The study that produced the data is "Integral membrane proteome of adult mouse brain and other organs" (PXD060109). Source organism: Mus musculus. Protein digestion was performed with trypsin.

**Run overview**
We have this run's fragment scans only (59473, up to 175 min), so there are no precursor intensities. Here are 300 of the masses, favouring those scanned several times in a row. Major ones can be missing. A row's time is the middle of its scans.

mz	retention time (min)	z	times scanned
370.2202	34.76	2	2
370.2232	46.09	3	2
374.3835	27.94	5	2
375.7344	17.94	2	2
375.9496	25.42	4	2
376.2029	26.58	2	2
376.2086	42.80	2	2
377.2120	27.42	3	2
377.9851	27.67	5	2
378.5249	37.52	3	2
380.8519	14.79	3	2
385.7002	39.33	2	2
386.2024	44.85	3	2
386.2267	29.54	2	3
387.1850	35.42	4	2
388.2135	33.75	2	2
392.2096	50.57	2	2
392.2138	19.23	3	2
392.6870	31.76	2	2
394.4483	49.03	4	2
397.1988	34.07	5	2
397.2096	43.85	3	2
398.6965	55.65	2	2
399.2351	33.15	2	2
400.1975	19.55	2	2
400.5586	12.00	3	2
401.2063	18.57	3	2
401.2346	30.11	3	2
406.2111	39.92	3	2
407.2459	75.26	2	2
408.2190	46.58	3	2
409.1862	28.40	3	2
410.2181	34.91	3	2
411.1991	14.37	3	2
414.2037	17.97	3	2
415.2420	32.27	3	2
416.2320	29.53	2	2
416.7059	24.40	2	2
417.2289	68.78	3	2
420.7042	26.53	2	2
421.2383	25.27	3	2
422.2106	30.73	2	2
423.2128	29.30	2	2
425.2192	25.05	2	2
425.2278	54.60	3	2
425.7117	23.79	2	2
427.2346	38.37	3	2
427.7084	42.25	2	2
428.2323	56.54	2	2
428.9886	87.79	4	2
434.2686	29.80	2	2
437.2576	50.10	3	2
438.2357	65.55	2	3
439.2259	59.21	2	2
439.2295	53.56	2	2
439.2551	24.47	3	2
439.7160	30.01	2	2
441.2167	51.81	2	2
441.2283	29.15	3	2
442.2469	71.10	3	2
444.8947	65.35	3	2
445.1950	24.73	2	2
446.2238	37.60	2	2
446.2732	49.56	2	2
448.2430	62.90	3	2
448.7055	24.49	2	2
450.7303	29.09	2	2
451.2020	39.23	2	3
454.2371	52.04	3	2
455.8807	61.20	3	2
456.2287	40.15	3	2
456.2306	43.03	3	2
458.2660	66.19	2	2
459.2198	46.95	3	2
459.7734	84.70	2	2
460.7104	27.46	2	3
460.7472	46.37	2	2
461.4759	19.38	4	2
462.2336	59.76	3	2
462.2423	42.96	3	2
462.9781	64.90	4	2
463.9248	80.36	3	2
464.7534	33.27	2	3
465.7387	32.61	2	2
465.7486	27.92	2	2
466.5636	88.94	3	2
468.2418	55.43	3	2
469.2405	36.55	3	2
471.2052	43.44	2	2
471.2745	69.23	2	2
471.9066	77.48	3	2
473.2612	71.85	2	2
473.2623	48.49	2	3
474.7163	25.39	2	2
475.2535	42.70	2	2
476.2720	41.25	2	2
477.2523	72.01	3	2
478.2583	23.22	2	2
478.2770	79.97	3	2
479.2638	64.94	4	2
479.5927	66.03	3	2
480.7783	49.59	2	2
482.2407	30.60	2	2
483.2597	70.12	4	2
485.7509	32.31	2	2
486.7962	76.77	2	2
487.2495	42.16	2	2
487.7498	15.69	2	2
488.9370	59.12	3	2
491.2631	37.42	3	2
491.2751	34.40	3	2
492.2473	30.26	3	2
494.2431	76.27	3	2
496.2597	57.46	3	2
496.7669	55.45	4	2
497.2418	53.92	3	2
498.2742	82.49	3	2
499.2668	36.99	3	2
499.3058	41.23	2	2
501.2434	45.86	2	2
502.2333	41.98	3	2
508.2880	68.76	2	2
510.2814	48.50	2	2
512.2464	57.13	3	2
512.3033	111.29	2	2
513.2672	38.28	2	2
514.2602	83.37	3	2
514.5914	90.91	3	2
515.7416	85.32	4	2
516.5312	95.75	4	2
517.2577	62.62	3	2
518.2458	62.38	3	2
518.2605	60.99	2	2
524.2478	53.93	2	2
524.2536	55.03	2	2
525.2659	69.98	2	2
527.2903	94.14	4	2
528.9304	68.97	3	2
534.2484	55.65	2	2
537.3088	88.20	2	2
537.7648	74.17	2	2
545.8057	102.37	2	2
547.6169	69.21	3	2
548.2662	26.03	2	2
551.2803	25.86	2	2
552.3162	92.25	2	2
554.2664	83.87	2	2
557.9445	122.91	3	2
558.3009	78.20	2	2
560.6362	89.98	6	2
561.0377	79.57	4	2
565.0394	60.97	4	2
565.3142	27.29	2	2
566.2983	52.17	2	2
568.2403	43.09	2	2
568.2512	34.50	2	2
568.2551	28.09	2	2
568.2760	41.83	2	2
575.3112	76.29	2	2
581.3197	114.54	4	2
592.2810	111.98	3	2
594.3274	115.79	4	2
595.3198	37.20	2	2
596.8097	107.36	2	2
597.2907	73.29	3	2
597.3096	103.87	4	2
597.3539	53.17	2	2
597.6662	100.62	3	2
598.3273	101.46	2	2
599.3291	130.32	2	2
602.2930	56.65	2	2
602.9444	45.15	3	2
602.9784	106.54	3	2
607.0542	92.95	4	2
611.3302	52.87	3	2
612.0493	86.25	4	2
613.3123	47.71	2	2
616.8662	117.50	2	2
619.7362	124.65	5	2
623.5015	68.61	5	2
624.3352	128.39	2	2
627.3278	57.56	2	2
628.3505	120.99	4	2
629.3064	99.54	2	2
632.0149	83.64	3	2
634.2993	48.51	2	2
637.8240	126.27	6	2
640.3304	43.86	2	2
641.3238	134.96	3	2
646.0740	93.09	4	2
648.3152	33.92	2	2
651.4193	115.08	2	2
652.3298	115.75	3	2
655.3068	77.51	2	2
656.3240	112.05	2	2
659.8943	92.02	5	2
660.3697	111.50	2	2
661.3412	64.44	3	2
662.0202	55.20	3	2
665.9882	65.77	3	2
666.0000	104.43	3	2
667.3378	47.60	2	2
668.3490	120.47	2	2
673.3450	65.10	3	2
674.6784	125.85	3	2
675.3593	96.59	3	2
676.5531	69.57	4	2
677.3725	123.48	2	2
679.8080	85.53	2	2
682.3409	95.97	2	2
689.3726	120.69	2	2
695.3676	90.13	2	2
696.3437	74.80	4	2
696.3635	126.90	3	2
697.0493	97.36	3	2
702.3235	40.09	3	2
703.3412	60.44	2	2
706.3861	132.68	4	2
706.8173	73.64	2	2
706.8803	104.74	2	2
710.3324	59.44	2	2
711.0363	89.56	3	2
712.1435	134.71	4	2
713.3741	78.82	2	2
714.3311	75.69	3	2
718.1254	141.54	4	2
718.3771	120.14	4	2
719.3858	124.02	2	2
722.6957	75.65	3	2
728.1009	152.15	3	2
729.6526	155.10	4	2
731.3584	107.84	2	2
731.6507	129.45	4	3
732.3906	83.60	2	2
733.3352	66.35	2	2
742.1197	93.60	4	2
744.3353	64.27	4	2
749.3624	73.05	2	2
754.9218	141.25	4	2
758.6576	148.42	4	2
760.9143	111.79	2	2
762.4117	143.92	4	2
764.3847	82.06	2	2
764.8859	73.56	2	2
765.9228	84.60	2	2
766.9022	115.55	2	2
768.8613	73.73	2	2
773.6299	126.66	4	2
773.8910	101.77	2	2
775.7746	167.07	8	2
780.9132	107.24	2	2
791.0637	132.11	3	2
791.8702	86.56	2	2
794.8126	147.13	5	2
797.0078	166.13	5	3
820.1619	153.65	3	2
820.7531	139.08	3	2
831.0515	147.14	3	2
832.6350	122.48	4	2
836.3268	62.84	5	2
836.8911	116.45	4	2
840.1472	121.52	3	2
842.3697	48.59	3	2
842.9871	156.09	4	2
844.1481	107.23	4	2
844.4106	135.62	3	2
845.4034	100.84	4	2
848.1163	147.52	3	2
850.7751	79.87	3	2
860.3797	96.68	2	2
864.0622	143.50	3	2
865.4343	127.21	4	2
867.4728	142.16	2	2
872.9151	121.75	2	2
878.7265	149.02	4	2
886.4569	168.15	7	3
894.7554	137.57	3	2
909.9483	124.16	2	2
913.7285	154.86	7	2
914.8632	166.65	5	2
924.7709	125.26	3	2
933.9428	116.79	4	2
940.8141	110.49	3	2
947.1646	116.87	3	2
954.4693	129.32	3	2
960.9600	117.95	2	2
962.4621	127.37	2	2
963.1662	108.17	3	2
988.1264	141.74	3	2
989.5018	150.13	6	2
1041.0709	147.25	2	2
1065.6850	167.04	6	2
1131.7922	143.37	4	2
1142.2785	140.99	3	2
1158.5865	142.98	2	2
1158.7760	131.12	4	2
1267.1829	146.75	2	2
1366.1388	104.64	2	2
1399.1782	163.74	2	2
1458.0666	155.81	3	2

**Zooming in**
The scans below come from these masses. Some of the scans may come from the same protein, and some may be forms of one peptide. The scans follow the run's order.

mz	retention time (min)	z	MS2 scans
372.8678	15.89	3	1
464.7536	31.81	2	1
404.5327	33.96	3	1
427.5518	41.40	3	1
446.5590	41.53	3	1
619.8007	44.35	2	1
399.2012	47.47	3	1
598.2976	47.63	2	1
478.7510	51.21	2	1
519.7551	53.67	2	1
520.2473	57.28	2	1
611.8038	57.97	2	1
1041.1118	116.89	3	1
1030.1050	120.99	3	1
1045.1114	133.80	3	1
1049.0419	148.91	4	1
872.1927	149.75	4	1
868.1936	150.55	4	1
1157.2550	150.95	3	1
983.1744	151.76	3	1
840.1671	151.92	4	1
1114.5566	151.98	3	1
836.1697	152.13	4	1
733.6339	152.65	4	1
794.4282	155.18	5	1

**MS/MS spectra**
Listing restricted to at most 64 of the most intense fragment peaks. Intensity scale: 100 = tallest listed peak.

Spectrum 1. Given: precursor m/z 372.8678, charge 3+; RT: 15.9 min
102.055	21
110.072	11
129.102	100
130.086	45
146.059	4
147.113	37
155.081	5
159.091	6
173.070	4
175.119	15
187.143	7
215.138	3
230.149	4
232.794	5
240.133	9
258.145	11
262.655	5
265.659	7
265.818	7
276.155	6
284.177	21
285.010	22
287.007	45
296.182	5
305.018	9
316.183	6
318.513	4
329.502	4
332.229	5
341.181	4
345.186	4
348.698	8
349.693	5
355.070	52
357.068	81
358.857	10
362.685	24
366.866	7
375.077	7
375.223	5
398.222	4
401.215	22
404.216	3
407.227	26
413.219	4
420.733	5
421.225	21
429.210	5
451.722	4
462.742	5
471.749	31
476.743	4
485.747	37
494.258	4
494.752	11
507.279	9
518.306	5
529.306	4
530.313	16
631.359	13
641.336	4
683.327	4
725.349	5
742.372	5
Peptide candidates:
1) RRPGGW[+31.9898]VEK | 90%
Source protein: Sodium/potassium-transporting ATPase subunit alpha-1 (Atp1a1, Q8VDN2)
Peak annotations: 102.055 is immonium E, 129.102 is y1-18, 130.086 is y1-17, 147.113 is y1, 159.091 is immonium W, 258.145 is y2-18, 262.655 is b5^2+, 276.155 is y2, 296.182 is b2-17, 362.685 is b6-18^2+, 366.866 is precursor-18^3+, 375.223 is y3, 421.225 is b7^2+, 471.749 is y8-18^2+, 476.743 is b8-18^2+, 485.747 is b8^2+, 507.279 is b5-17, 725.349 is b6-17, 742.372 is b6

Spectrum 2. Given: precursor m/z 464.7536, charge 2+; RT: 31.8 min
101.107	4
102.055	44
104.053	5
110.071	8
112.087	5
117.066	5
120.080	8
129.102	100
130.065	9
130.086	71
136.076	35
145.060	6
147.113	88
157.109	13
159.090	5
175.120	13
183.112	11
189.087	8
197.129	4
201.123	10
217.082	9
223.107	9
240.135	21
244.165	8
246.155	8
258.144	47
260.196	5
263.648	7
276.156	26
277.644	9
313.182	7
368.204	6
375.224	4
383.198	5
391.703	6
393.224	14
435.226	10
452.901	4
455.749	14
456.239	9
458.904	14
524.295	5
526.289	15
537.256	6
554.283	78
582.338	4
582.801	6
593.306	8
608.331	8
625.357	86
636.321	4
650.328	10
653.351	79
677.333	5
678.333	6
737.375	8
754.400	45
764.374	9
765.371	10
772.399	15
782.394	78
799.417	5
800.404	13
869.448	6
Against scan 1, this peptide measures about 188.09 Da lighter. Shared peaks include that scan's y1, y2 and y3. Shifted by that mass, divided by the ion's charge: scan 1's b6 to 554.283 (b5 here), b8^2+ to 391.703 (b7^2+ here).
Peptide candidates:
1) RPGGWVEK | 99%
Source protein: Sodium/potassium-transporting ATPase subunit alpha-1 (Atp1a1, Q8VDN2)
Peak annotations: 101.107 is immonium K, 102.055 is immonium E, 112.087 is immonium R-17, 129.102 is y1-18, 130.086 is y1-17, 147.113 is y1, 159.090 is immonium W, 258.144 is y2-18, 276.156 is y2, 277.644 is b5^2+, 368.204 is b4, 375.224 is y3, 391.703 is b7^2+, 455.749 is precursor-18^2+, 456.239 is precursor-17^2+, 526.289 is a5, 537.256 is b5-17, 554.283 is b5, 625.357 is a6, 636.321 is b6-17, 653.351 is b6, 754.400 is a7, 765.371 is b7-17, 772.399 is y7, 782.394 is b7

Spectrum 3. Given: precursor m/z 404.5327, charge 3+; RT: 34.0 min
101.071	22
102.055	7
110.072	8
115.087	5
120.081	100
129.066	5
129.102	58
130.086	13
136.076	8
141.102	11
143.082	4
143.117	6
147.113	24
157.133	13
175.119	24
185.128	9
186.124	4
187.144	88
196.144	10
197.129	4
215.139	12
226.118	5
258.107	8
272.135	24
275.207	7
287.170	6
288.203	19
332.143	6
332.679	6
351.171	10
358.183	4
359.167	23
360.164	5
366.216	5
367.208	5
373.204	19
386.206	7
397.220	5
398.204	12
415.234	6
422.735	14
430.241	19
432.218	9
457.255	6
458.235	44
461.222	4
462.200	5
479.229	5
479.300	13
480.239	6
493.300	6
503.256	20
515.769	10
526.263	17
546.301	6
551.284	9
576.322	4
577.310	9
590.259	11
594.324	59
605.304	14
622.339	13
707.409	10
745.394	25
Peptide candidates:
1) RN[+0.9840]SVFQQGM[+15.9949]K | 90%
Source protein: Sodium/potassium-transporting ATPase subunit alpha-1 (Atp1a1, Q8VDN2) (or a close relative)
Peak annotations: 101.071 is immonium Q, 120.081 is immonium F, 129.102 is y1-18, 130.086 is y1-17, 147.113 is y1, 272.135 is b2, 287.170 is y3-64, 351.171 is y3, 358.183 is b6-18^2+, 359.167 is b3, 430.241 is a4, 458.235 is b4, 462.200 is y4-17, 479.229 is y4, 577.310 is a5, 590.259 is y5-17, 605.304 is b5

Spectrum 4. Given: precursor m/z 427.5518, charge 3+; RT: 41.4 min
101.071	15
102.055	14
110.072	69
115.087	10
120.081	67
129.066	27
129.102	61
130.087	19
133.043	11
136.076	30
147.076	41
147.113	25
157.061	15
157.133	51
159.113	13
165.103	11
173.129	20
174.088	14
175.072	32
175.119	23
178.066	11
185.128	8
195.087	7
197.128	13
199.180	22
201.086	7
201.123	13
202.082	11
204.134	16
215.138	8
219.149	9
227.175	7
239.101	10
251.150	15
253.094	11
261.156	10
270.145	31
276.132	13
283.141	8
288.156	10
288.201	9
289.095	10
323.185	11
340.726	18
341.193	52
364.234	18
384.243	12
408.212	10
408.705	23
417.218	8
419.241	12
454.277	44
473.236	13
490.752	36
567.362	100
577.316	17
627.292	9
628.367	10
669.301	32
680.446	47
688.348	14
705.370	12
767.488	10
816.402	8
Peptide candidates:
1) NSVFQQGMKNK | 99%
Source protein: Sodium/potassium-transporting ATPase subunit alpha-1 (Atp1a1, Q8VDN2) (or a close relative)
Peak annotations: 101.071 is immonium Q, 120.081 is immonium F, 129.102 is y1-18, 130.087 is y1-17, 147.113 is y1, 174.088 is a2, 202.082 is b2, 261.156 is y2, 283.141 is b3-18, 408.705 is y7-17^2+, 417.218 is y7^2+, 490.752 is y8^2+, 577.316 is y5, 688.348 is y6-17, 705.370 is y6, 816.402 is y7-17

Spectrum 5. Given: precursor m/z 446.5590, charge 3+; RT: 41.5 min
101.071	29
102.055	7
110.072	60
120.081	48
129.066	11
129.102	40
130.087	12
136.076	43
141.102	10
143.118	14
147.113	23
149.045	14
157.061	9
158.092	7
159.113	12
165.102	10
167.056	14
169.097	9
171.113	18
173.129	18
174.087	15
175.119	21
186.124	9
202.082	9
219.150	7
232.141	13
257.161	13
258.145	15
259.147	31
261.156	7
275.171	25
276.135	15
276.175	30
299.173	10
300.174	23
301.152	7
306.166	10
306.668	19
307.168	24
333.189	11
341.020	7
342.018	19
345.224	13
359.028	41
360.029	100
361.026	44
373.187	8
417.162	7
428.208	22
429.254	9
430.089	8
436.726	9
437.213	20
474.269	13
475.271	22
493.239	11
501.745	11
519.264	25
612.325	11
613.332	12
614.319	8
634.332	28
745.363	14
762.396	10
Compared with scan 4, this peptide measures about 57.02 Da heavier. The peaks in common include that scan's b2, y1 and y2. Moved by the same mass, divided by the ion's charge: that scan's y5 to 634.332, y6 to 762.396, y8^2+ to 519.264.
Peptide candidates:
1) NSVFQQGMK[+57.0215]NK | 70%
2) NSVFQQGM[+57.0215]KNK | 5%
3) something unlisted | 25%
Source protein: Sodium/potassium-transporting ATPase subunit alpha-1 (Atp1a1, Q8VDN2) (or a close relative), if the peptide is right
Peak annotations (top candidate): 101.071 is immonium Q, 120.081 is immonium F, 129.102 is y1-18, 130.087 is y1-17, 147.113 is y1, 174.087 is a2, 202.082 is b2, 261.156 is y2, 301.152 is b3, 373.187 is y6-17^2+, 437.213 is y7-17^2+, 519.264 is y8^2+, 634.332 is y5, 745.363 is y6-17, 762.396 is y6

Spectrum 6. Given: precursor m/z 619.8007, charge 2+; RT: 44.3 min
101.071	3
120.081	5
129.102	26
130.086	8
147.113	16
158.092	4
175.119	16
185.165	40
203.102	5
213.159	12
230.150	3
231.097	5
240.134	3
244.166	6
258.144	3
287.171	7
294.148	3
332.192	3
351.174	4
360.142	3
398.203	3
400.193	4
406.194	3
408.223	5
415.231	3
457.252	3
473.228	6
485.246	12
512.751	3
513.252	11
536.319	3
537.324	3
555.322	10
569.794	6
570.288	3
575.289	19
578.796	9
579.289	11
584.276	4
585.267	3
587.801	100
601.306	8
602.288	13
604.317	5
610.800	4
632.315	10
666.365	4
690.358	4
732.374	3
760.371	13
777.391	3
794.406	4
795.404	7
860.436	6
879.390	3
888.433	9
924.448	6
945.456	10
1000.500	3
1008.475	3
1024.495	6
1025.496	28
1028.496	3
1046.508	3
Compared with scan 3, the neutral mass is about 27.01 Da heavier. The peaks in common include scan 3's y1 and y3. Shifted by that mass: that scan's b4 to 485.246, b5 to 632.315.
Peptide candidates:
1) [+27.9949]-RNSVFQQGM[+15.9949]K | 55%
2) RNS[+27.9949]VFQQGM[+15.9949]K | 10%
3) something unlisted | 35%
Source protein: Sodium/potassium-transporting ATPase subunit alpha-1 (Atp1a1, Q8VDN2) (or a close relative), if the peptide is right
Peak annotations (top candidate): 101.071 is immonium Q, 120.081 is immonium F, 129.102 is y1-18, 130.086 is y1-17, 147.113 is y1, 230.150 is y2-64, 287.171 is y3-64, 294.148 is y2, 351.174 is y3, 415.231 is y4-64, 457.252 is a4, 473.228 is b8^2+, 485.246 is b4, 587.801 is precursor-64^2+, 604.317 is a5, 610.800 is precursor-18^2+, 632.315 is b5, 690.358 is y6-64, 732.374 is a6, 760.371 is b6, 860.436 is a7, 888.433 is b7, 945.456 is b8, 1028.496 is b9-64

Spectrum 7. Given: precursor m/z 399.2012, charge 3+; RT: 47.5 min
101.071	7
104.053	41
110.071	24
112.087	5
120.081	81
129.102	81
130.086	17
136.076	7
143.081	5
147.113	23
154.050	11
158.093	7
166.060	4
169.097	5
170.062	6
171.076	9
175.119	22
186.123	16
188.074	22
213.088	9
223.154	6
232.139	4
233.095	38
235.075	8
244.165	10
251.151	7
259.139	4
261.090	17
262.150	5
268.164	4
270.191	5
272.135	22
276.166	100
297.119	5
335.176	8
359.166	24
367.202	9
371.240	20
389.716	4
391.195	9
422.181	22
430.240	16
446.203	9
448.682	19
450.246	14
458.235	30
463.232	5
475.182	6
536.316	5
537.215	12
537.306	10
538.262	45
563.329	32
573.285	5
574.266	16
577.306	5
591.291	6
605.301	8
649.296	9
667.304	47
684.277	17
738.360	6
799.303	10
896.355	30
Compared with scan 3, this peptide measures about 15.99 Da lighter. The peaks in common include that scan's b2, b3, b4, b5 and y1. Moved by the same mass: that scan's y3 to 335.176, y4 to 463.232.
Peptide candidates:
1) RN[+0.9840]SVFQQGMK | 90%
Source protein: Sodium/potassium-transporting ATPase subunit alpha-1 (Atp1a1, Q8VDN2) (or a close relative)
Peak annotations: 101.071 is immonium Q, 104.053 is immonium M, 112.087 is immonium R-17, 120.081 is immonium F, 129.102 is y1-18, 130.086 is y1-17, 147.113 is y1, 272.135 is b2, 335.176 is y3, 359.166 is b3, 430.240 is a4, 446.203 is y4-17, 458.235 is b4, 463.232 is y4, 574.266 is y5-17, 577.306 is a5, 591.291 is y5, 605.301 is b5, 738.360 is y6

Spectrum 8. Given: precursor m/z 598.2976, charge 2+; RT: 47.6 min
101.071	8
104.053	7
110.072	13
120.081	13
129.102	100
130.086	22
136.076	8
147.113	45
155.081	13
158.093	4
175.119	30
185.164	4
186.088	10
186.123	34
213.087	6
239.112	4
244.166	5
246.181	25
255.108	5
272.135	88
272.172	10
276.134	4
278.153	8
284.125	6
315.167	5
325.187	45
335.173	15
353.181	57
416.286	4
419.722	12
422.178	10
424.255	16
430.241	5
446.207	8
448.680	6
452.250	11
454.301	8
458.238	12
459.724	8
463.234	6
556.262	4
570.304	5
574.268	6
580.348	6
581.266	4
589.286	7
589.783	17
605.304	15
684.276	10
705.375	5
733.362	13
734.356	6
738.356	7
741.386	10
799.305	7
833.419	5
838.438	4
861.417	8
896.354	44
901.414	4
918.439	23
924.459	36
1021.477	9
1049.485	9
Same neutral mass as scan 7, at another charge and at about the same time. Shared peaks include scan 7's b2, b4, b5, y1, y3, y4 and y6.
Peptide candidates:
1) RN[+0.9840]SVFQQGMK | 99%
Source protein: Sodium/potassium-transporting ATPase subunit alpha-1 (Atp1a1, Q8VDN2) (or a close relative)
Peak annotations: 101.071 is immonium Q, 104.053 is immonium M, 120.081 is immonium F, 129.102 is y1-18, 130.086 is y1-17, 147.113 is y1, 158.093 is int QG-28, 186.088 is int QG, 255.108 is b2-17, 272.135 is b2, 276.134 is int FQ, 278.153 is y2, 335.173 is y3, 430.241 is a4, 446.207 is y4-17, 458.238 is b4, 459.724 is b8^2+, 463.234 is y4, 574.268 is y5-17, 589.286 is precursor-18^2+, 589.783 is precursor-17^2+, 605.304 is b5, 733.362 is b6, 738.356 is y6, 861.417 is b7, 901.414 is b8-17, 918.439 is b8, 924.459 is y8, 1021.477 is y9-18, 1049.485 is b9

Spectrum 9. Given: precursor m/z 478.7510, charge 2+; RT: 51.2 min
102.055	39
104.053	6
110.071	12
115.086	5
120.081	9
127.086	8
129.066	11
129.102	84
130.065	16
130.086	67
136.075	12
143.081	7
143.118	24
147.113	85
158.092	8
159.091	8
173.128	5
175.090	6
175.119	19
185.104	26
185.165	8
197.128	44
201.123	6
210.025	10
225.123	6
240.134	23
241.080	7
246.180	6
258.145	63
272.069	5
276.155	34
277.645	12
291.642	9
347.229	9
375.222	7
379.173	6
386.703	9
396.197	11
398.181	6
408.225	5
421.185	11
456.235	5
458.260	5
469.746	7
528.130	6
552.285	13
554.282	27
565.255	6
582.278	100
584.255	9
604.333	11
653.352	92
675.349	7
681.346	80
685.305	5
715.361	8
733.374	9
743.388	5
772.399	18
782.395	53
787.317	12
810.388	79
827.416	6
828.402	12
Relative to scan 2, the neutral mass is about 27.99 Da heavier. Recurring here: that scan's y1, y2, y3 and y7. Moved by the same mass, divided by the ion's charge: that scan's b4 to 396.197, b5 to 582.278, b5^2+ to 291.642, b6 to 681.346, b7 to 810.388.
Peptide candidates:
1) [+27.9949]-RPGGWVEK | 90%
Source protein: Sodium/potassium-transporting ATPase subunit alpha-1 (Atp1a1, Q8VDN2)
Peak annotations: 102.055 is immonium E, 129.102 is y1-18, 130.086 is y1-17, 147.113 is y1, 159.091 is immonium W, 185.104 is b1, 258.145 is y2-18, 276.155 is y2, 291.642 is b5^2+, 375.222 is y3, 379.173 is b4-17, 386.703 is y7^2+, 396.197 is b4, 398.181 is int PGGW, 469.746 is precursor-18^2+, 554.282 is a5, 565.255 is b5-17, 582.278 is b5, 653.352 is a6, 675.349 is y6, 681.346 is b6, 772.399 is y7, 782.395 is a7, 810.388 is b7

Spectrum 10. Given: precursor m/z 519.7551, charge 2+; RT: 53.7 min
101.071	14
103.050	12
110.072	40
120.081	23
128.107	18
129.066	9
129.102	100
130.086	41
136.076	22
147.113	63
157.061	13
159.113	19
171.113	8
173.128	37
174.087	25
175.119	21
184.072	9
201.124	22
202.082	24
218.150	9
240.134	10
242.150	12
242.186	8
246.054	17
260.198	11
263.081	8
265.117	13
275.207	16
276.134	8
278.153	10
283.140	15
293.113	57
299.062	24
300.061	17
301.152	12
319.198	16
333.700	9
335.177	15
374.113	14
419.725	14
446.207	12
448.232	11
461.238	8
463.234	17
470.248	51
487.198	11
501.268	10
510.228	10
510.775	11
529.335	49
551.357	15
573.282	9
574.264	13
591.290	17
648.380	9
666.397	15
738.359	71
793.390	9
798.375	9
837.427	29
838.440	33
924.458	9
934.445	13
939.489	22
Compared with scan 4, the neutral mass is about 242.14 Da lighter. The peaks in common include that scan's b2 and y1. Shifted by that mass: that scan's y5 to 335.177 (y3 here), y6 to 463.234 (y4 here).
Peptide candidates:
1) NSVFQQGMK | 99%
Source protein: Sodium/potassium-transporting ATPase subunit alpha-1 (Atp1a1, Q8VDN2) (or a close relative)
Peak annotations: 101.071 is immonium Q, 120.081 is immonium F, 129.102 is y1-18, 130.086 is y1-17, 147.113 is y1, 174.087 is a2, 184.072 is b2-18, 202.082 is b2, 278.153 is y2, 283.140 is b3-18, 301.152 is b3, 335.177 is y3, 446.207 is y4-17, 463.234 is y4, 574.264 is y5-17, 591.290 is y5, 738.359 is y6, 837.427 is y7, 924.458 is y8

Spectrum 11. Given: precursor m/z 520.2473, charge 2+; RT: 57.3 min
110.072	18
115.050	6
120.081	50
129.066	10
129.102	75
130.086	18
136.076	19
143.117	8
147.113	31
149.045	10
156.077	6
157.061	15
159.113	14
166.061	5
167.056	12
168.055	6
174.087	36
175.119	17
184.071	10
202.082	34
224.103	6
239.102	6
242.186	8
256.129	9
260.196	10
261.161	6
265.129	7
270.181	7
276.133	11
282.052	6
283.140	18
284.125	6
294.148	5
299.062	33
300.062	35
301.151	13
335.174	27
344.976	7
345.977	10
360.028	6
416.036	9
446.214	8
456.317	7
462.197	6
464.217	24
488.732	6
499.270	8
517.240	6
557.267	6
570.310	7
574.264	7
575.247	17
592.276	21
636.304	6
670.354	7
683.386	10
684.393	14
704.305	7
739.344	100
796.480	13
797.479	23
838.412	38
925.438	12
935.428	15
Relative to scan 10, this peptide measures about 0.98 Da heavier. Shared peaks include scan 10's b2, b3, y1 and y3. Shifted by that mass: that scan's y4 to 464.217, y5 to 592.276, y6 to 739.344, y7 to 838.412, y8 to 925.438.
Peptide candidates:
1) NSVFQQ[+0.9840]GMK | 98%
Source protein: Sodium/potassium-transporting ATPase subunit alpha-1 (Atp1a1, Q8VDN2) (or a close relative)
Peak annotations: 120.081 is immonium F, 129.102 is y1-18, 130.086 is y1-17, 147.113 is y1, 174.087 is a2, 184.071 is b2-18, 202.082 is b2, 276.133 is int FQ, 283.140 is b3-18, 284.125 is b3-17, 301.151 is b3, 335.174 is y3, 462.197 is int FQQ[+0.9840]G, 464.217 is y4, 575.247 is y5-17, 592.276 is y5, 739.344 is y6, 838.412 is y7, 925.438 is y8

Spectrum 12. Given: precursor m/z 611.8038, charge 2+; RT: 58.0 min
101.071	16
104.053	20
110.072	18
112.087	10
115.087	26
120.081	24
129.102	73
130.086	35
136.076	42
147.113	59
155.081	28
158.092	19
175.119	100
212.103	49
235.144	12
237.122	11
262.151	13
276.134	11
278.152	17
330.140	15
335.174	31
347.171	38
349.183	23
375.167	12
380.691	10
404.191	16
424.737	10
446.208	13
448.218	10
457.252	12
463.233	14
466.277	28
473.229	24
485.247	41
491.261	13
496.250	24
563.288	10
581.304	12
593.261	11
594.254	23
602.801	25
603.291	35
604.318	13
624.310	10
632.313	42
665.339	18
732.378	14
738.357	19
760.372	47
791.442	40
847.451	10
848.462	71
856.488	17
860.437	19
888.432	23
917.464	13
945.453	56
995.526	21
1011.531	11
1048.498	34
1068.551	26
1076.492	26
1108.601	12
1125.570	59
Peptide candidates:
1) [+27.9949]-RNSVFQQGMK | 50%
2) RNS[+27.9949]VFQQGMK | 15%
3) something unlisted | 35%
Source protein: Sodium/potassium-transporting ATPase subunit alpha-1 (Atp1a1, Q8VDN2) (or a close relative), if the peptide is right
Peak annotations (top candidate): 101.071 is immonium Q, 104.053 is immonium M, 112.087 is immonium R-17, 120.081 is immonium F, 129.102 is y1-18, 130.086 is y1-17, 147.113 is y1, 278.152 is y2, 335.174 is y3, 380.691 is b6^2+, 404.191 is int FQQ, 446.208 is y4-17, 448.218 is int NSVF, 457.252 is a4, 463.233 is y4, 473.229 is b8^2+, 485.247 is b4, 602.801 is precursor-18^2+, 603.291 is precursor-17^2+, 604.318 is a5, 632.313 is b5, 732.378 is a6, 738.357 is y6, 760.372 is b6, 860.437 is a7, 888.432 is b7, 917.464 is a8, 945.453 is b8, 1048.498 is a9, 1076.492 is b9

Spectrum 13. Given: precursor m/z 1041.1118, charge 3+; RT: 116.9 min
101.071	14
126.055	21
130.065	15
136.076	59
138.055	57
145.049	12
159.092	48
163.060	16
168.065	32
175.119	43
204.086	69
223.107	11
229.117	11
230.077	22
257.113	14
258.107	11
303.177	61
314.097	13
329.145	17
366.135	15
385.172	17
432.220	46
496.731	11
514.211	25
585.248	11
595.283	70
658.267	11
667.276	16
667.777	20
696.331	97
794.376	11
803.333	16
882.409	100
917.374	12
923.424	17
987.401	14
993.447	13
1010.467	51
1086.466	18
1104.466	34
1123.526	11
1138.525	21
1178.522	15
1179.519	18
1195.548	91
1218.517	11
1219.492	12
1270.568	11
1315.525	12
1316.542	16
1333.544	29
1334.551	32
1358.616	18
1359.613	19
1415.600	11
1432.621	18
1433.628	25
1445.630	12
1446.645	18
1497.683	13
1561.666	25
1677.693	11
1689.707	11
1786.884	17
Peptide candidates:
1) ETWDDRW[+15.9949]VNDVEDSYGQQWTYEQR | 65%
2) ETW[+15.9949]DDRWVNDVEDSYGQQWTYEQR | 5%
3) something unlisted | 30%
Source protein: Sodium/potassium-transporting ATPase subunit alpha-1 (Atp1a1, Q8VDN2), if the peptide is right
Peak annotations (top candidate): 101.071 is immonium Q, 136.076 is immonium Y, 159.092 is immonium W, 175.119 is y1, 229.117 is int VE, 230.077 is int ND, 258.107 is int EQ, 303.177 is y2, 329.145 is int VND, 432.220 is y3, 496.731 is y7-18^2+, 595.283 is y4, 658.267 is b10-18^2+, 667.276 is b10^2+, 667.777 is b10^2+ 13C, 696.331 is y5, 803.333 is b6, 882.409 is y6, 987.401 is b7-18, 993.447 is y7-17, 1010.467 is y7, 1086.466 is b8-18, 1104.466 is b8, 1138.525 is y8, 1178.522 is y9-17, 1179.519 is y9-17 13C, 1195.548 is y9, 1218.517 is b9, 1315.525 is b10-18, 1333.544 is b10, 1334.551 is b10 13C, 1358.616 is y10, 1359.613 is y10 13C, 1432.621 is b11, 1433.628 is b11 13C, 1561.666 is b12, 1689.707 is y13

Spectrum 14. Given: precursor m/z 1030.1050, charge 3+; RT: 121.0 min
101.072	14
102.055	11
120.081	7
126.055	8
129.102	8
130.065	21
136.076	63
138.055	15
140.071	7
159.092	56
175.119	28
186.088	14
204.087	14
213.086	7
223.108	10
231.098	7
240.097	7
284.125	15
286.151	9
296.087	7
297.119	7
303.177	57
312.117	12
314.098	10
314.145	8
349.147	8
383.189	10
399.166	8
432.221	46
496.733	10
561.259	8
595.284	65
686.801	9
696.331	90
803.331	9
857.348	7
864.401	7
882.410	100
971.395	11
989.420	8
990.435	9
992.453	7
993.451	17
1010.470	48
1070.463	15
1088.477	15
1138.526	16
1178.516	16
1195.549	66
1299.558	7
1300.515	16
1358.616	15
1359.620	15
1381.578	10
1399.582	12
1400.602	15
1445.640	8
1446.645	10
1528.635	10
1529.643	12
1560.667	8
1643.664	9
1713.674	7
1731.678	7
Peptide candidates:
1) ETWDDRWVN[-17.0265]DVEDSYGQQWTYEQR | 70%
2) something unlisted | 30%
Source protein: Sodium/potassium-transporting ATPase subunit alpha-1 (Atp1a1, Q8VDN2), if the peptide is right
Peak annotations: 101.072 is immonium Q, 102.055 is a1, 136.076 is immonium Y, 159.092 is immonium W, 175.119 is y1, 186.088 is int GQ, 213.086 is b2-18, 231.098 is b2, 286.151 is y2-17, 303.177 is y2, 312.117 is int VN[-17.0265]D, 314.145 is int GQQ, 399.166 is b3-18, 432.221 is y3, 496.733 is y7-18^2+, 561.259 is y8-17^2+, 595.284 is y4, 696.331 is y5, 803.331 is b6, 864.401 is y6-18, 882.410 is y6, 971.395 is b7-18, 989.420 is b7, 992.453 is y7-18, 993.451 is y7-17, 1010.470 is y7, 1070.463 is b8-18, 1088.477 is b8, 1138.526 is y8, 1178.516 is y9-17, 1195.549 is y9, 1300.515 is b10, 1358.616 is y10, 1359.620 is y10 13C, 1381.578 is b11-18, 1399.582 is b11, 1445.640 is y11, 1446.645 is y11 13C, 1528.635 is b12, 1529.643 is b12 13C, 1560.667 is y12, 1643.664 is b13, 1713.674 is b14-17

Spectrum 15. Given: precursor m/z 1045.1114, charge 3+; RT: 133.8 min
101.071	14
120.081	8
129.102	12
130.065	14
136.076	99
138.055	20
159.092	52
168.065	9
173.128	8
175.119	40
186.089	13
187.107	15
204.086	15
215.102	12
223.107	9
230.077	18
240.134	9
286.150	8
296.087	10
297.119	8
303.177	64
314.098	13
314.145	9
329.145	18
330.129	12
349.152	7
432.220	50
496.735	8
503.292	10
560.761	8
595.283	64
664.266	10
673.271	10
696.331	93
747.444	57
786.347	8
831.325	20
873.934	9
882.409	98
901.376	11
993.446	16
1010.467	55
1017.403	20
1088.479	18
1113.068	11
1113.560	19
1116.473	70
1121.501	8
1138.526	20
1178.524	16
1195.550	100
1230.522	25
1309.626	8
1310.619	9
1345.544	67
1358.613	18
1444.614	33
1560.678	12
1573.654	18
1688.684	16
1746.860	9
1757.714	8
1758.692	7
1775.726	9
Peptide candidates:
1) [+27.9949]-ETWDDRWVNDVEDSYGQQWTYEQR | 30%
2) ET[+27.9949]WDDRWVNDVEDSYGQQWTYEQR | 10%
3) something unlisted | 60%
Source protein: Sodium/potassium-transporting ATPase subunit alpha-1 (Atp1a1, Q8VDN2), if the peptide is right
Peak annotations (top candidate): 101.071 is immonium Q, 136.076 is immonium Y, 159.092 is immonium W, 175.119 is y1, 186.089 is int GQ, 187.107 is int DV-28, 215.102 is int DV, 230.077 is int ND, 286.150 is y2-17, 303.177 is y2, 314.145 is int GQQ, 329.145 is int VND, 349.152 is int YGQ, 432.220 is y3, 496.735 is y7-18^2+, 560.761 is y8-18^2+, 595.283 is y4, 664.266 is b10-18^2+, 673.271 is b10^2+, 696.331 is y5, 831.325 is b6, 882.409 is y6, 993.446 is y7-17, 1010.467 is y7, 1017.403 is b7, 1088.479 is a8, 1116.473 is b8, 1121.501 is y8-17, 1138.526 is y8, 1178.524 is y9-17, 1195.550 is y9, 1230.522 is b9, 1345.544 is b10, 1358.613 is y10, 1444.614 is b11, 1560.678 is y12, 1573.654 is b12, 1688.684 is b13, 1757.714 is b14-18, 1758.692 is b14-17, 1775.726 is b14

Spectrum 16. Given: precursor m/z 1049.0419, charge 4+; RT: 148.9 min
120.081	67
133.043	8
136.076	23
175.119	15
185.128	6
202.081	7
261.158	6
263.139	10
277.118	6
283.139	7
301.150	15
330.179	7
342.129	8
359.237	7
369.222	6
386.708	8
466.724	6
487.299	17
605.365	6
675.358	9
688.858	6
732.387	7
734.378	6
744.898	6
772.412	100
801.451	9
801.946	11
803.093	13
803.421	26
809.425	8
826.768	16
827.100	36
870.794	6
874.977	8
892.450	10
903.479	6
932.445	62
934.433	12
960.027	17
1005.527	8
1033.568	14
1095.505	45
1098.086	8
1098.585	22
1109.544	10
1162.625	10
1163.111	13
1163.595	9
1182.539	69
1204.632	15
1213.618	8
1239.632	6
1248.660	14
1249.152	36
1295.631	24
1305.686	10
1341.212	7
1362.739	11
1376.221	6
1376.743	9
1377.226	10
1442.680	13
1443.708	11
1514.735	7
Peptide candidates:
1) NSVFQQGMKNKILIFGLFEETALAAFLSYC[+57.0215]PGMGAALR | 99%
Source protein: Sodium/potassium-transporting ATPase subunit alpha-1 (Atp1a1, Q8VDN2)
Peak annotations: 120.081 is immonium F, 133.043 is immonium C(cam), 136.076 is immonium Y, 175.119 is y1, 185.128 is int AL, 202.081 is b2, 261.158 is int IF, 277.118 is int FE, 283.139 is b3-18, 301.150 is b3, 359.237 is y3, 386.708 is y8^2+, 466.724 is y9^2+, 487.299 is y5, 675.358 is y7, 732.387 is b19^3+, 744.898 is b13^2+, 772.412 is y8, 801.451 is b14^2+, 801.946 is b14^2+ 13C, 874.977 is b15^2+, 903.479 is b16^2+, 932.445 is y9, 960.027 is b17^2+, 1033.568 is b18^2+, 1095.505 is y10, 1098.086 is b19^2+, 1162.625 is b20^2+, 1182.539 is y11, 1204.632 is b21-17^2+, 1239.632 is b22-18^2+, 1248.660 is b22^2+, 1249.152 is b22^2+ 13C, 1295.631 is y12, 1376.221 is b25^2+, 1442.680 is y13

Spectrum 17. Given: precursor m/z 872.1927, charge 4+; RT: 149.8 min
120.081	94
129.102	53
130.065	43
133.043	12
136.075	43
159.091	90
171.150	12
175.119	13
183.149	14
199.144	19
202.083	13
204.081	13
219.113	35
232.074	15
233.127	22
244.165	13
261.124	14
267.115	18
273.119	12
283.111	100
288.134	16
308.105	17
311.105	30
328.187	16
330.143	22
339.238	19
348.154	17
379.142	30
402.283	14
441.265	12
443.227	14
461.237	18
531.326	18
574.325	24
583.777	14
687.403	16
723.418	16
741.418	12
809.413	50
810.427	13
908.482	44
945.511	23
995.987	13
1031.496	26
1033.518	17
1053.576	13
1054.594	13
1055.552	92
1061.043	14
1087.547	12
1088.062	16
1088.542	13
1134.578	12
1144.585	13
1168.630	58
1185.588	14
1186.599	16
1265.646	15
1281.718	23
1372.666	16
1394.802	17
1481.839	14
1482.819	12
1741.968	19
Peptide candidates:
1) M[+15.9949]YPLKPTWWFC[+57.0215]AFPYSLLIFVYDEVRK | 90%
Source protein: Sodium/potassium-transporting ATPase subunit alpha-1 (Atp1a1, Q8VDN2)
Peak annotations: 120.081 is immonium F, 129.102 is y1-18, 133.043 is immonium C(cam), 136.075 is immonium Y, 159.091 is immonium W, 204.081 is int C[+57.0215]A-28, 219.113 is int AF, 232.074 is int C[+57.0215]A, 233.127 is int YP-28, 261.124 is int YP, 283.111 is a2, 288.134 is int TW, 308.105 is int FC[+57.0215], 311.105 is b2, 330.143 is int PYS-18, 339.238 is int PLK, 348.154 is int PYS, 379.142 is int FC[+57.0215]A, 402.283 is y3, 461.237 is int PYSL, 531.326 is y4, 574.325 is int PYSLL, 687.403 is int PYSLLI, 723.418 is int PLKPTW, 741.418 is y12^2+, 809.413 is y6, 908.482 is y7, 1033.518 is b8, 1055.552 is y8, 1168.630 is y9, 1281.718 is y10, 1394.802 is y11, 1481.839 is y12, 1741.968 is y14

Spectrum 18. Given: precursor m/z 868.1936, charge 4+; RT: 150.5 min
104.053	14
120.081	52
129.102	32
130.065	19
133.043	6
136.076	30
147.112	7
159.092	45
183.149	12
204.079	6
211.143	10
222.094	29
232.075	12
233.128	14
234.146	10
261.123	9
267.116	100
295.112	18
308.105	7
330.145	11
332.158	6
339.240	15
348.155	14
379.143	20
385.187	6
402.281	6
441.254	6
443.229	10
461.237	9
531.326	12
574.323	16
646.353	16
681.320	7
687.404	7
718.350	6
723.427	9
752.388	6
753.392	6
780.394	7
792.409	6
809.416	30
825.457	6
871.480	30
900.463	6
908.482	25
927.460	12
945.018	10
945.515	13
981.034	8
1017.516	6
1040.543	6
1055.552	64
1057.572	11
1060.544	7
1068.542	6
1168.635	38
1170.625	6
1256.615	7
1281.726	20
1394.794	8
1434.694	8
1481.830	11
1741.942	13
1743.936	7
Relative to scan 17, this peptide measures about 16.00 Da lighter. Recurring here: that scan's y6, y7, y8, y9, y10, y11, y12 and y14. Shifted by that mass: that scan's b2 to 295.112, b8 to 1017.516.
Peptide candidates:
1) MYPLKPTWWFC[+57.0215]AFPYSLLIFVYDEVRK | 99%
Source protein: Sodium/potassium-transporting ATPase subunit alpha-1 (Atp1a1, Q8VDN2)
Peak annotations: 104.053 is immonium M, 120.081 is immonium F, 129.102 is y1-18, 133.043 is immonium C(cam), 136.076 is immonium Y, 147.112 is y1, 159.092 is immonium W, 183.149 is int PL-28, 204.079 is int C[+57.0215]A-28, 211.143 is int PL, 232.075 is int C[+57.0215]A, 233.128 is int YP-28, 261.123 is int YP, 267.116 is a2, 295.112 is b2, 308.105 is int FC[+57.0215], 330.145 is int PYS-18, 339.240 is int PLK, 348.155 is int PYS, 379.143 is int FC[+57.0215]A, 385.187 is int PTW, 402.281 is y3, 461.237 is int PYSL, 531.326 is y4, 574.323 is int PYSLL, 646.353 is y5, 687.404 is int PYSLLI, 809.416 is y6, 871.480 is y14^2+, 908.482 is y7, 945.018 is y15^2+, 945.515 is y15^2+ 13C, 1017.516 is b8, 1055.552 is y8, 1060.544 is y17^2+, 1168.635 is y9, 1281.726 is y10, 1394.794 is y11, 1481.830 is y12, 1741.942 is y14

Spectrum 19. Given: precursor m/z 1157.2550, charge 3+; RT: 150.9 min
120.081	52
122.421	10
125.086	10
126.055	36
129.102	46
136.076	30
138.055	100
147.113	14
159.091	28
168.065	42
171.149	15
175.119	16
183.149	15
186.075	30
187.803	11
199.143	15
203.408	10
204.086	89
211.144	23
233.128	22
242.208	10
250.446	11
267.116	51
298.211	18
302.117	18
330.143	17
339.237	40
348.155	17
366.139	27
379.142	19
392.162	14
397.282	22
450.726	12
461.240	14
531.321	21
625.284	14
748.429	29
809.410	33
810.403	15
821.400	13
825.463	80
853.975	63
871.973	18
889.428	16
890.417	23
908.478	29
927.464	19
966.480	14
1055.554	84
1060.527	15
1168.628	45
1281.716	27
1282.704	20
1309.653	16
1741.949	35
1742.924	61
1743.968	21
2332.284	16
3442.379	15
The same neutral mass as scan 18, in a different charge state and at about the same time. The peaks in common include scan 18's y1, y4, y6, y7, y8, y9, y10 and y14.
Peptide candidates:
1) MYPLKPTWWFC[+57.0215]AFPYSLLIFVYDEVRK | 90%
Source protein: Sodium/potassium-transporting ATPase subunit alpha-1 (Atp1a1, Q8VDN2)
Peak annotations: 120.081 is immonium F, 129.102 is y1-18, 136.076 is immonium Y, 147.113 is y1, 159.091 is immonium W, 267.116 is a2, 330.143 is int PYS-18, 339.237 is int PLK, 348.155 is int PYS, 379.142 is int FC[+57.0215]A, 392.162 is b3, 461.240 is int PYSL, 531.321 is y4, 809.410 is y6, 908.478 is y7, 1055.554 is y8, 1168.628 is y9, 1281.716 is y10, 1741.949 is y14

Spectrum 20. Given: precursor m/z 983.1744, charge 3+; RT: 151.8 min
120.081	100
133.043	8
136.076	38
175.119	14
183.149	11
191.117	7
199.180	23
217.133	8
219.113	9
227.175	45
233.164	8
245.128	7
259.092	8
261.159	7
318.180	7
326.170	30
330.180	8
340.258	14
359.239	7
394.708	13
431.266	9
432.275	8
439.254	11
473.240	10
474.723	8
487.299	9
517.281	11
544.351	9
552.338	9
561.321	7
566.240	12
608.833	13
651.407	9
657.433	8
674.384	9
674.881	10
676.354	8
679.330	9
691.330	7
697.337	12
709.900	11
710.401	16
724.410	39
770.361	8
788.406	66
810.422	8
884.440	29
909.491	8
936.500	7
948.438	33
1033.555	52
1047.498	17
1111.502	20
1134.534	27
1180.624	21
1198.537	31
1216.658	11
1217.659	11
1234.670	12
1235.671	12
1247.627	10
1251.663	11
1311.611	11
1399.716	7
Compared with scan 16, this peptide measures about 1245.64 Da lighter. The peaks in common include scan 16's y1, y3 and y5.
Peptide candidates:
1) ILIFGLFEETALAAFLSYC[+57.0215]PGM[+15.9949]GAALR | 99%
Source protein: Sodium/potassium-transporting ATPase subunit alpha-1 (Atp1a1, Q8VDN2)
Peak annotations: 120.081 is immonium F, 133.043 is immonium C(cam), 136.076 is immonium Y, 175.119 is y1, 191.117 is int AF-28, 199.180 is a2, 219.113 is int AF, 227.175 is b2, 233.164 is int IF-28, 259.092 is int EE, 261.159 is int IF, 318.180 is int IFG, 340.258 is b3, 359.239 is y3, 394.708 is y8^2+, 431.266 is int LIFG, 474.723 is y9^2+, 487.299 is y5, 544.351 is b5, 657.433 is b6, 724.410 is y8-64, 788.406 is y8, 884.440 is y9-64, 948.438 is y9, 1047.498 is y10-64, 1111.502 is y10, 1134.534 is y11-64, 1198.537 is y11, 1216.658 is b11-18, 1217.659 is b11-18 13C, 1234.670 is b11, 1235.671 is b11 13C, 1247.627 is y12-64, 1311.611 is y12

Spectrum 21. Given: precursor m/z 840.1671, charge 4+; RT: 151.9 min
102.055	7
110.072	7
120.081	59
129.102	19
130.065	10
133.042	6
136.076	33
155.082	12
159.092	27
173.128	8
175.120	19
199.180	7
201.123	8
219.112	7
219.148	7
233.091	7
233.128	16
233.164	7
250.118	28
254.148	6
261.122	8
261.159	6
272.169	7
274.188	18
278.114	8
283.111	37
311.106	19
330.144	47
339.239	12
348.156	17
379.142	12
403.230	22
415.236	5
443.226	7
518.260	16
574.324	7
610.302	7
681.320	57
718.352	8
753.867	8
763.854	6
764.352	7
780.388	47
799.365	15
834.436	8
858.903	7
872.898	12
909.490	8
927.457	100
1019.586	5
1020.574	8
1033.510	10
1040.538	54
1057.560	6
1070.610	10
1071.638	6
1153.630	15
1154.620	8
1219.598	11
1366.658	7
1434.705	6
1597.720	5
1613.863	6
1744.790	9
Against scan 17, this peptide measures about 128.10 Da lighter. The peaks in common include scan 17's b2 and b8. Shifted by that mass: scan 17's y3 to 274.188 (y2 here), y4 to 403.230 (y3 here), y6 to 681.320 (y5 here), y7 to 780.388 (y6 here), y8 to 927.457 (y7 here).
Peptide candidates:
1) M[+15.9949]YPLKPTWWFC[+57.0215]AFPYSLLIFVYDEVR | 99%
Source protein: Sodium/potassium-transporting ATPase subunit alpha-1 (Atp1a1, Q8VDN2)
Peak annotations: 102.055 is immonium E, 120.081 is immonium F, 133.042 is immonium C(cam), 136.076 is immonium Y, 159.092 is immonium W, 173.128 is int SL-28, 175.120 is y1, 201.123 is int SL, 219.112 is int AF, 233.128 is int YP-28, 233.164 is int IF-28, 261.122 is int YP, 261.159 is int IF, 274.188 is y2, 283.111 is a2, 311.106 is b2, 330.144 is int PYS-18, 339.239 is int PLK, 348.156 is int PYS, 379.142 is int FC[+57.0215]A, 403.230 is y3, 518.260 is y4, 574.324 is int PYSLL, 610.302 is b9^2+, 681.320 is y5, 763.854 is b11^2+, 764.352 is b11^2+ 13C, 780.388 is y6, 799.365 is b12^2+, 872.898 is b13^2+, 927.457 is y7, 1033.510 is b8, 1040.538 is y8, 1153.630 is y9, 1219.598 is b9, 1366.658 is b10, 1597.720 is b12, 1613.863 is y13, 1744.790 is b13

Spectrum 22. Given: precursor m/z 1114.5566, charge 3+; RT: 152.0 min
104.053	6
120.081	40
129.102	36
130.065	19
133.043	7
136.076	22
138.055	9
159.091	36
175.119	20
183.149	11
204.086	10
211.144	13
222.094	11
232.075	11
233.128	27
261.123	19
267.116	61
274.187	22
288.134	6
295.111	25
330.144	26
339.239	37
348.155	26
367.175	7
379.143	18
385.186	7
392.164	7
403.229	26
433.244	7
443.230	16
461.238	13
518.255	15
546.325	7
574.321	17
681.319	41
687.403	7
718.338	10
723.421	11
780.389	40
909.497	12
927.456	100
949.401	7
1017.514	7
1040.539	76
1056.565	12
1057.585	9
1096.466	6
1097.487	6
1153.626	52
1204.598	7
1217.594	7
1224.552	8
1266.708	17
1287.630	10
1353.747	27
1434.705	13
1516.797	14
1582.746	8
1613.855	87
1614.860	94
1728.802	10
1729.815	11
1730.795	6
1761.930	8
Against scan 21, the neutral mass is about 15.99 Da lighter. Recurring here: scan 21's y3, y4, y5, y6, y7, y8, y9 and y13. Shifted by that mass: that scan's b2 to 295.111, b8 to 1017.514, b13 to 1728.802.
Peptide candidates:
1) MYPLKPTWWFC[+57.0215]AFPYSLLIFVYDEVR | 99%
Source protein: Sodium/potassium-transporting ATPase subunit alpha-1 (Atp1a1, Q8VDN2)
Peak annotations: 104.053 is immonium M, 120.081 is immonium F, 133.043 is immonium C(cam), 136.076 is immonium Y, 159.091 is immonium W, 175.119 is y1, 183.149 is int PL-28, 211.144 is int PL, 232.075 is int C[+57.0215]A, 233.128 is int YP-28, 261.123 is int YP, 267.116 is a2, 274.187 is y2, 288.134 is int TW, 295.111 is b2, 330.144 is int PYS-18, 339.239 is int PLK, 348.155 is int PYS, 367.175 is int PTW-18, 379.143 is int FC[+57.0215]A, 385.186 is int PTW, 392.164 is b3, 403.229 is y3, 461.238 is int PYSL, 518.255 is y4, 574.321 is int PYSLL, 681.319 is y5, 687.403 is int PYSLLI, 718.338 is int PTWWF, 723.421 is int PLKPTW, 780.389 is y6, 927.456 is y7, 1017.514 is b8, 1040.539 is y8, 1153.626 is y9, 1266.708 is y10, 1353.747 is y11, 1516.797 is y12, 1613.855 is y13, 1614.860 is y13 13C, 1728.802 is b13, 1729.815 is b13 13C

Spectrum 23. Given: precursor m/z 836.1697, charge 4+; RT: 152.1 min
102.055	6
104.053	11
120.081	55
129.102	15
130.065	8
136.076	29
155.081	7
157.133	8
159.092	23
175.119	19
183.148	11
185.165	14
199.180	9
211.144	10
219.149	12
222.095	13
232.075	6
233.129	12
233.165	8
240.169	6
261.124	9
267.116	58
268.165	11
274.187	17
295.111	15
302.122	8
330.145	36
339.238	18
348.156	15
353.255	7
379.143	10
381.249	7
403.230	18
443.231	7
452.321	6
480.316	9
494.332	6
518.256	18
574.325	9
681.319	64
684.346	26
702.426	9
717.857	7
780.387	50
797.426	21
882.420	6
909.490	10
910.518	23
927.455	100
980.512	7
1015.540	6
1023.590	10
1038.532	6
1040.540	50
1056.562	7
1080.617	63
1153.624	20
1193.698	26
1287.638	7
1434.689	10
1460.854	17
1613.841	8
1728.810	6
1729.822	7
Same neutral mass as scan 22, in a different charge state and at about the same time. The peaks in common include scan 22's y3, y4, y5, y6, y7, y8, y9 and y13.
Peptide candidates:
1) MYPLKPTWWFC[+57.0215]AFPYSLLIFVYDEVR | 90%
Source protein: Sodium/potassium-transporting ATPase subunit alpha-1 (Atp1a1, Q8VDN2)
Peak annotations: 102.055 is immonium E, 104.053 is immonium M, 120.081 is immonium F, 136.076 is immonium Y, 159.092 is immonium W, 175.119 is y1, 183.148 is int PL-28, 211.144 is int PL, 232.075 is int C[+57.0215]A, 233.129 is int YP-28, 261.124 is int YP, 267.116 is a2, 274.187 is y2, 295.111 is b2, 330.145 is int PYS-18, 339.238 is int PLK, 348.156 is int PYS, 379.143 is int FC[+57.0215]A, 403.230 is y3, 518.256 is y4, 574.325 is int PYSLL, 681.319 is y5, 780.387 is y6, 927.455 is y7, 1040.540 is y8, 1153.624 is y9, 1613.841 is y13, 1728.810 is b13, 1729.822 is b13 13C
Probable second peptide in the scan: IVGPIIGLLLGSFFAR/2 at m/z 837.01, with 480.316 is b5, 684.346 is y6, 797.426 is y7, 910.518 is y8, 1080.617 is y10, 1193.698 is y11, 1460.854 is y14

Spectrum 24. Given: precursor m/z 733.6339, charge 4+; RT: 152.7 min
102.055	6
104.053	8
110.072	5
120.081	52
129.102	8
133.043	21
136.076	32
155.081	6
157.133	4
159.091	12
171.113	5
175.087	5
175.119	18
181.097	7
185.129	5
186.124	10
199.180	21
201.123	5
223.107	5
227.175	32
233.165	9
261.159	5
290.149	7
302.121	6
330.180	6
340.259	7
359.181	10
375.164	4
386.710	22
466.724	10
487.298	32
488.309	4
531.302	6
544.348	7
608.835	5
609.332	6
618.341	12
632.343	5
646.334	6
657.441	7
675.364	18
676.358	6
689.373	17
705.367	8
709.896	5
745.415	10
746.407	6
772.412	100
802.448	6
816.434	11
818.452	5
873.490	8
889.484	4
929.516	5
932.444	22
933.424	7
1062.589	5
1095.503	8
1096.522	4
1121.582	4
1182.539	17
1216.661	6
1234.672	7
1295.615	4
Compared with scan 20, the neutral mass is about 15.99 Da lighter. Shared peaks include scan 20's b2, b3, b5, b6, b11, y1 and y5. Moved by the same mass, divided by the ion's charge: that scan's y8 to 772.412, y8^2+ to 386.710, y9 to 932.444, y9^2+ to 466.724, y10 to 1095.503.
Peptide candidates:
1) ILIFGLFEETALAAFLSYC[+57.0215]PGMGAALR | 99%
Source protein: Sodium/potassium-transporting ATPase subunit alpha-1 (Atp1a1, Q8VDN2)
Peak annotations: 102.055 is immonium E, 104.053 is immonium M, 120.081 is immonium F, 133.043 is immonium C(cam), 136.076 is immonium Y, 155.081 is int PG, 157.133 is int AL-28, 171.113 is int GL, 175.119 is y1, 185.129 is int AL, 199.180 is a2, 201.123 is int LS, 227.175 is b2, 233.165 is int IF-28, 261.159 is int IF, 290.149 is int AAF, 340.259 is b3, 386.710 is y8^2+, 466.724 is y9^2+, 487.298 is y5, 544.348 is b5, 618.341 is y6, 657.441 is b6, 675.364 is y7, 705.367 is y26^4+, 772.412 is y8, 932.444 is y9, 1062.589 is b9, 1095.503 is y10, 1182.539 is y11, 1216.661 is b11-18, 1234.672 is b11, 1295.615 is y12

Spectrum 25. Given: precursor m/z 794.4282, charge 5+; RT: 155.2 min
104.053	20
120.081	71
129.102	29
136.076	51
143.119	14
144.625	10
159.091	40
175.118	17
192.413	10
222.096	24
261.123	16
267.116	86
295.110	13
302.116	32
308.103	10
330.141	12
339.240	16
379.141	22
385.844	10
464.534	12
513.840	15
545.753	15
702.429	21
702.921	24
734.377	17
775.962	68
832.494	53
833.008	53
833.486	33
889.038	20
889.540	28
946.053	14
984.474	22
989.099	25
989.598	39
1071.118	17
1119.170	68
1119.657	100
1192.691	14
Peptide candidates:
1) MYPLKPTWWFC[+57.0215]AFPYSLLIFVYDEVRKLIIR as its M+3 isotope | 90%
Source protein: Sodium/potassium-transporting ATPase subunit alpha-1 (Atp1a1, Q8VDN2)
Peak annotations: 104.053 is immonium M, 120.081 is immonium F, 136.076 is immonium Y, 159.091 is immonium W, 175.118 is y1, 261.123 is int YP, 267.116 is a2, 295.110 is b2, 308.103 is int FC[+57.0215], 339.240 is int PLK, 379.141 is int FC[+57.0215]A, 513.840 is y8^2+, 702.429 is y11^2+, 775.962 is y12^2+, 832.494 is y13^2+, 889.038 is y14^2+, 889.540 is y14^2+ 13C, 989.099 is y16^2+, 989.598 is y16^2+ 13C, 1119.170 is y18^2+, 1192.691 is y19^2+

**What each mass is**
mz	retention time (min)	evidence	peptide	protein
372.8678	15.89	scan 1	RRPGGW[+31.9898]VEK	Atp1a1
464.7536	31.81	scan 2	RPGGWVEK	Atp1a1
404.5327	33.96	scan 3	RN[+0.9840]SVFQQGM[+15.9949]K	Atp1a1 (or a close relative)
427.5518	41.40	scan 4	NSVFQQGMKNK	Atp1a1 (or a close relative)
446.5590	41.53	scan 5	NSVFQQGMK[+57.0215]NK (uncertain)	Atp1a1 (or a close relative), if the peptide is right
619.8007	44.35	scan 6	[+27.9949]-RNSVFQQGM[+15.9949]K (uncertain)	Atp1a1 (or a close relative), if the peptide is right
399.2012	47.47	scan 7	RN[+0.9840]SVFQQGMK	Atp1a1 (or a close relative)
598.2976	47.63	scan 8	RN[+0.9840]SVFQQGMK	Atp1a1 (or a close relative)
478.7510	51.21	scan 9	[+27.9949]-RPGGWVEK	Atp1a1
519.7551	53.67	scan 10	NSVFQQGMK	Atp1a1 (or a close relative)
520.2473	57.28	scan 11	NSVFQQ[+0.9840]GMK	Atp1a1 (or a close relative)
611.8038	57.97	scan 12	[+27.9949]-RNSVFQQGMK (only a guess)	Atp1a1 (or a close relative), if the peptide is right
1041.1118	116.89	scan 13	ETWDDRW[+15.9949]VNDVEDSYGQQWTYEQR (uncertain)	Atp1a1, if the peptide is right
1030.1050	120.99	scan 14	ETWDDRWVN[-17.0265]DVEDSYGQQWTYEQR (uncertain)	Atp1a1, if the peptide is right
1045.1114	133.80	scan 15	[+27.9949]-ETWDDRWVNDVEDSYGQQWTYEQR (only a guess)	Atp1a1, if the peptide is right
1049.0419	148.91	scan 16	NSVFQQGMKNKILIFGLFEETALAAFLSYC[+57.0215]PGMGAALR	Atp1a1
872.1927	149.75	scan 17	M[+15.9949]YPLKPTWWFC[+57.0215]AFPYSLLIFVYDEVRK	Atp1a1
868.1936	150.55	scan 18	MYPLKPTWWFC[+57.0215]AFPYSLLIFVYDEVRK	Atp1a1
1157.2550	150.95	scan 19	MYPLKPTWWFC[+57.0215]AFPYSLLIFVYDEVRK	Atp1a1
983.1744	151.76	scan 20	ILIFGLFEETALAAFLSYC[+57.0215]PGM[+15.9949]GAALR	Atp1a1
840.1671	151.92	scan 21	M[+15.9949]YPLKPTWWFC[+57.0215]AFPYSLLIFVYDEVR	Atp1a1
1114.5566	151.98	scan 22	MYPLKPTWWFC[+57.0215]AFPYSLLIFVYDEVR	Atp1a1
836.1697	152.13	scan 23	MYPLKPTWWFC[+57.0215]AFPYSLLIFVYDEVR	Atp1a1
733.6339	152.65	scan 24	ILIFGLFEETALAAFLSYC[+57.0215]PGMGAALR	Atp1a1
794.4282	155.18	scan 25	MYPLKPTWWFC[+57.0215]AFPYSLLIFVYDEVRKLIIR as its M+3 isotope	Atp1a1

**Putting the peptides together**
- Scans 1, 2, 3, 4, 7, 8, 9, 10, 11, 16, 17, 18, 19, 20, 21, 22, 23, 24 and 25: 10 peptides of Sodium/potassium-transporting ATPase subunit alpha-1 (Atp1a1, Q8VDN2). These scans cover residues 941-1019 of its 1023 residues. 3 of the peptides could also come from a close relative. Scans 5, 6, 12, 13, 14 and 15 may belong here too.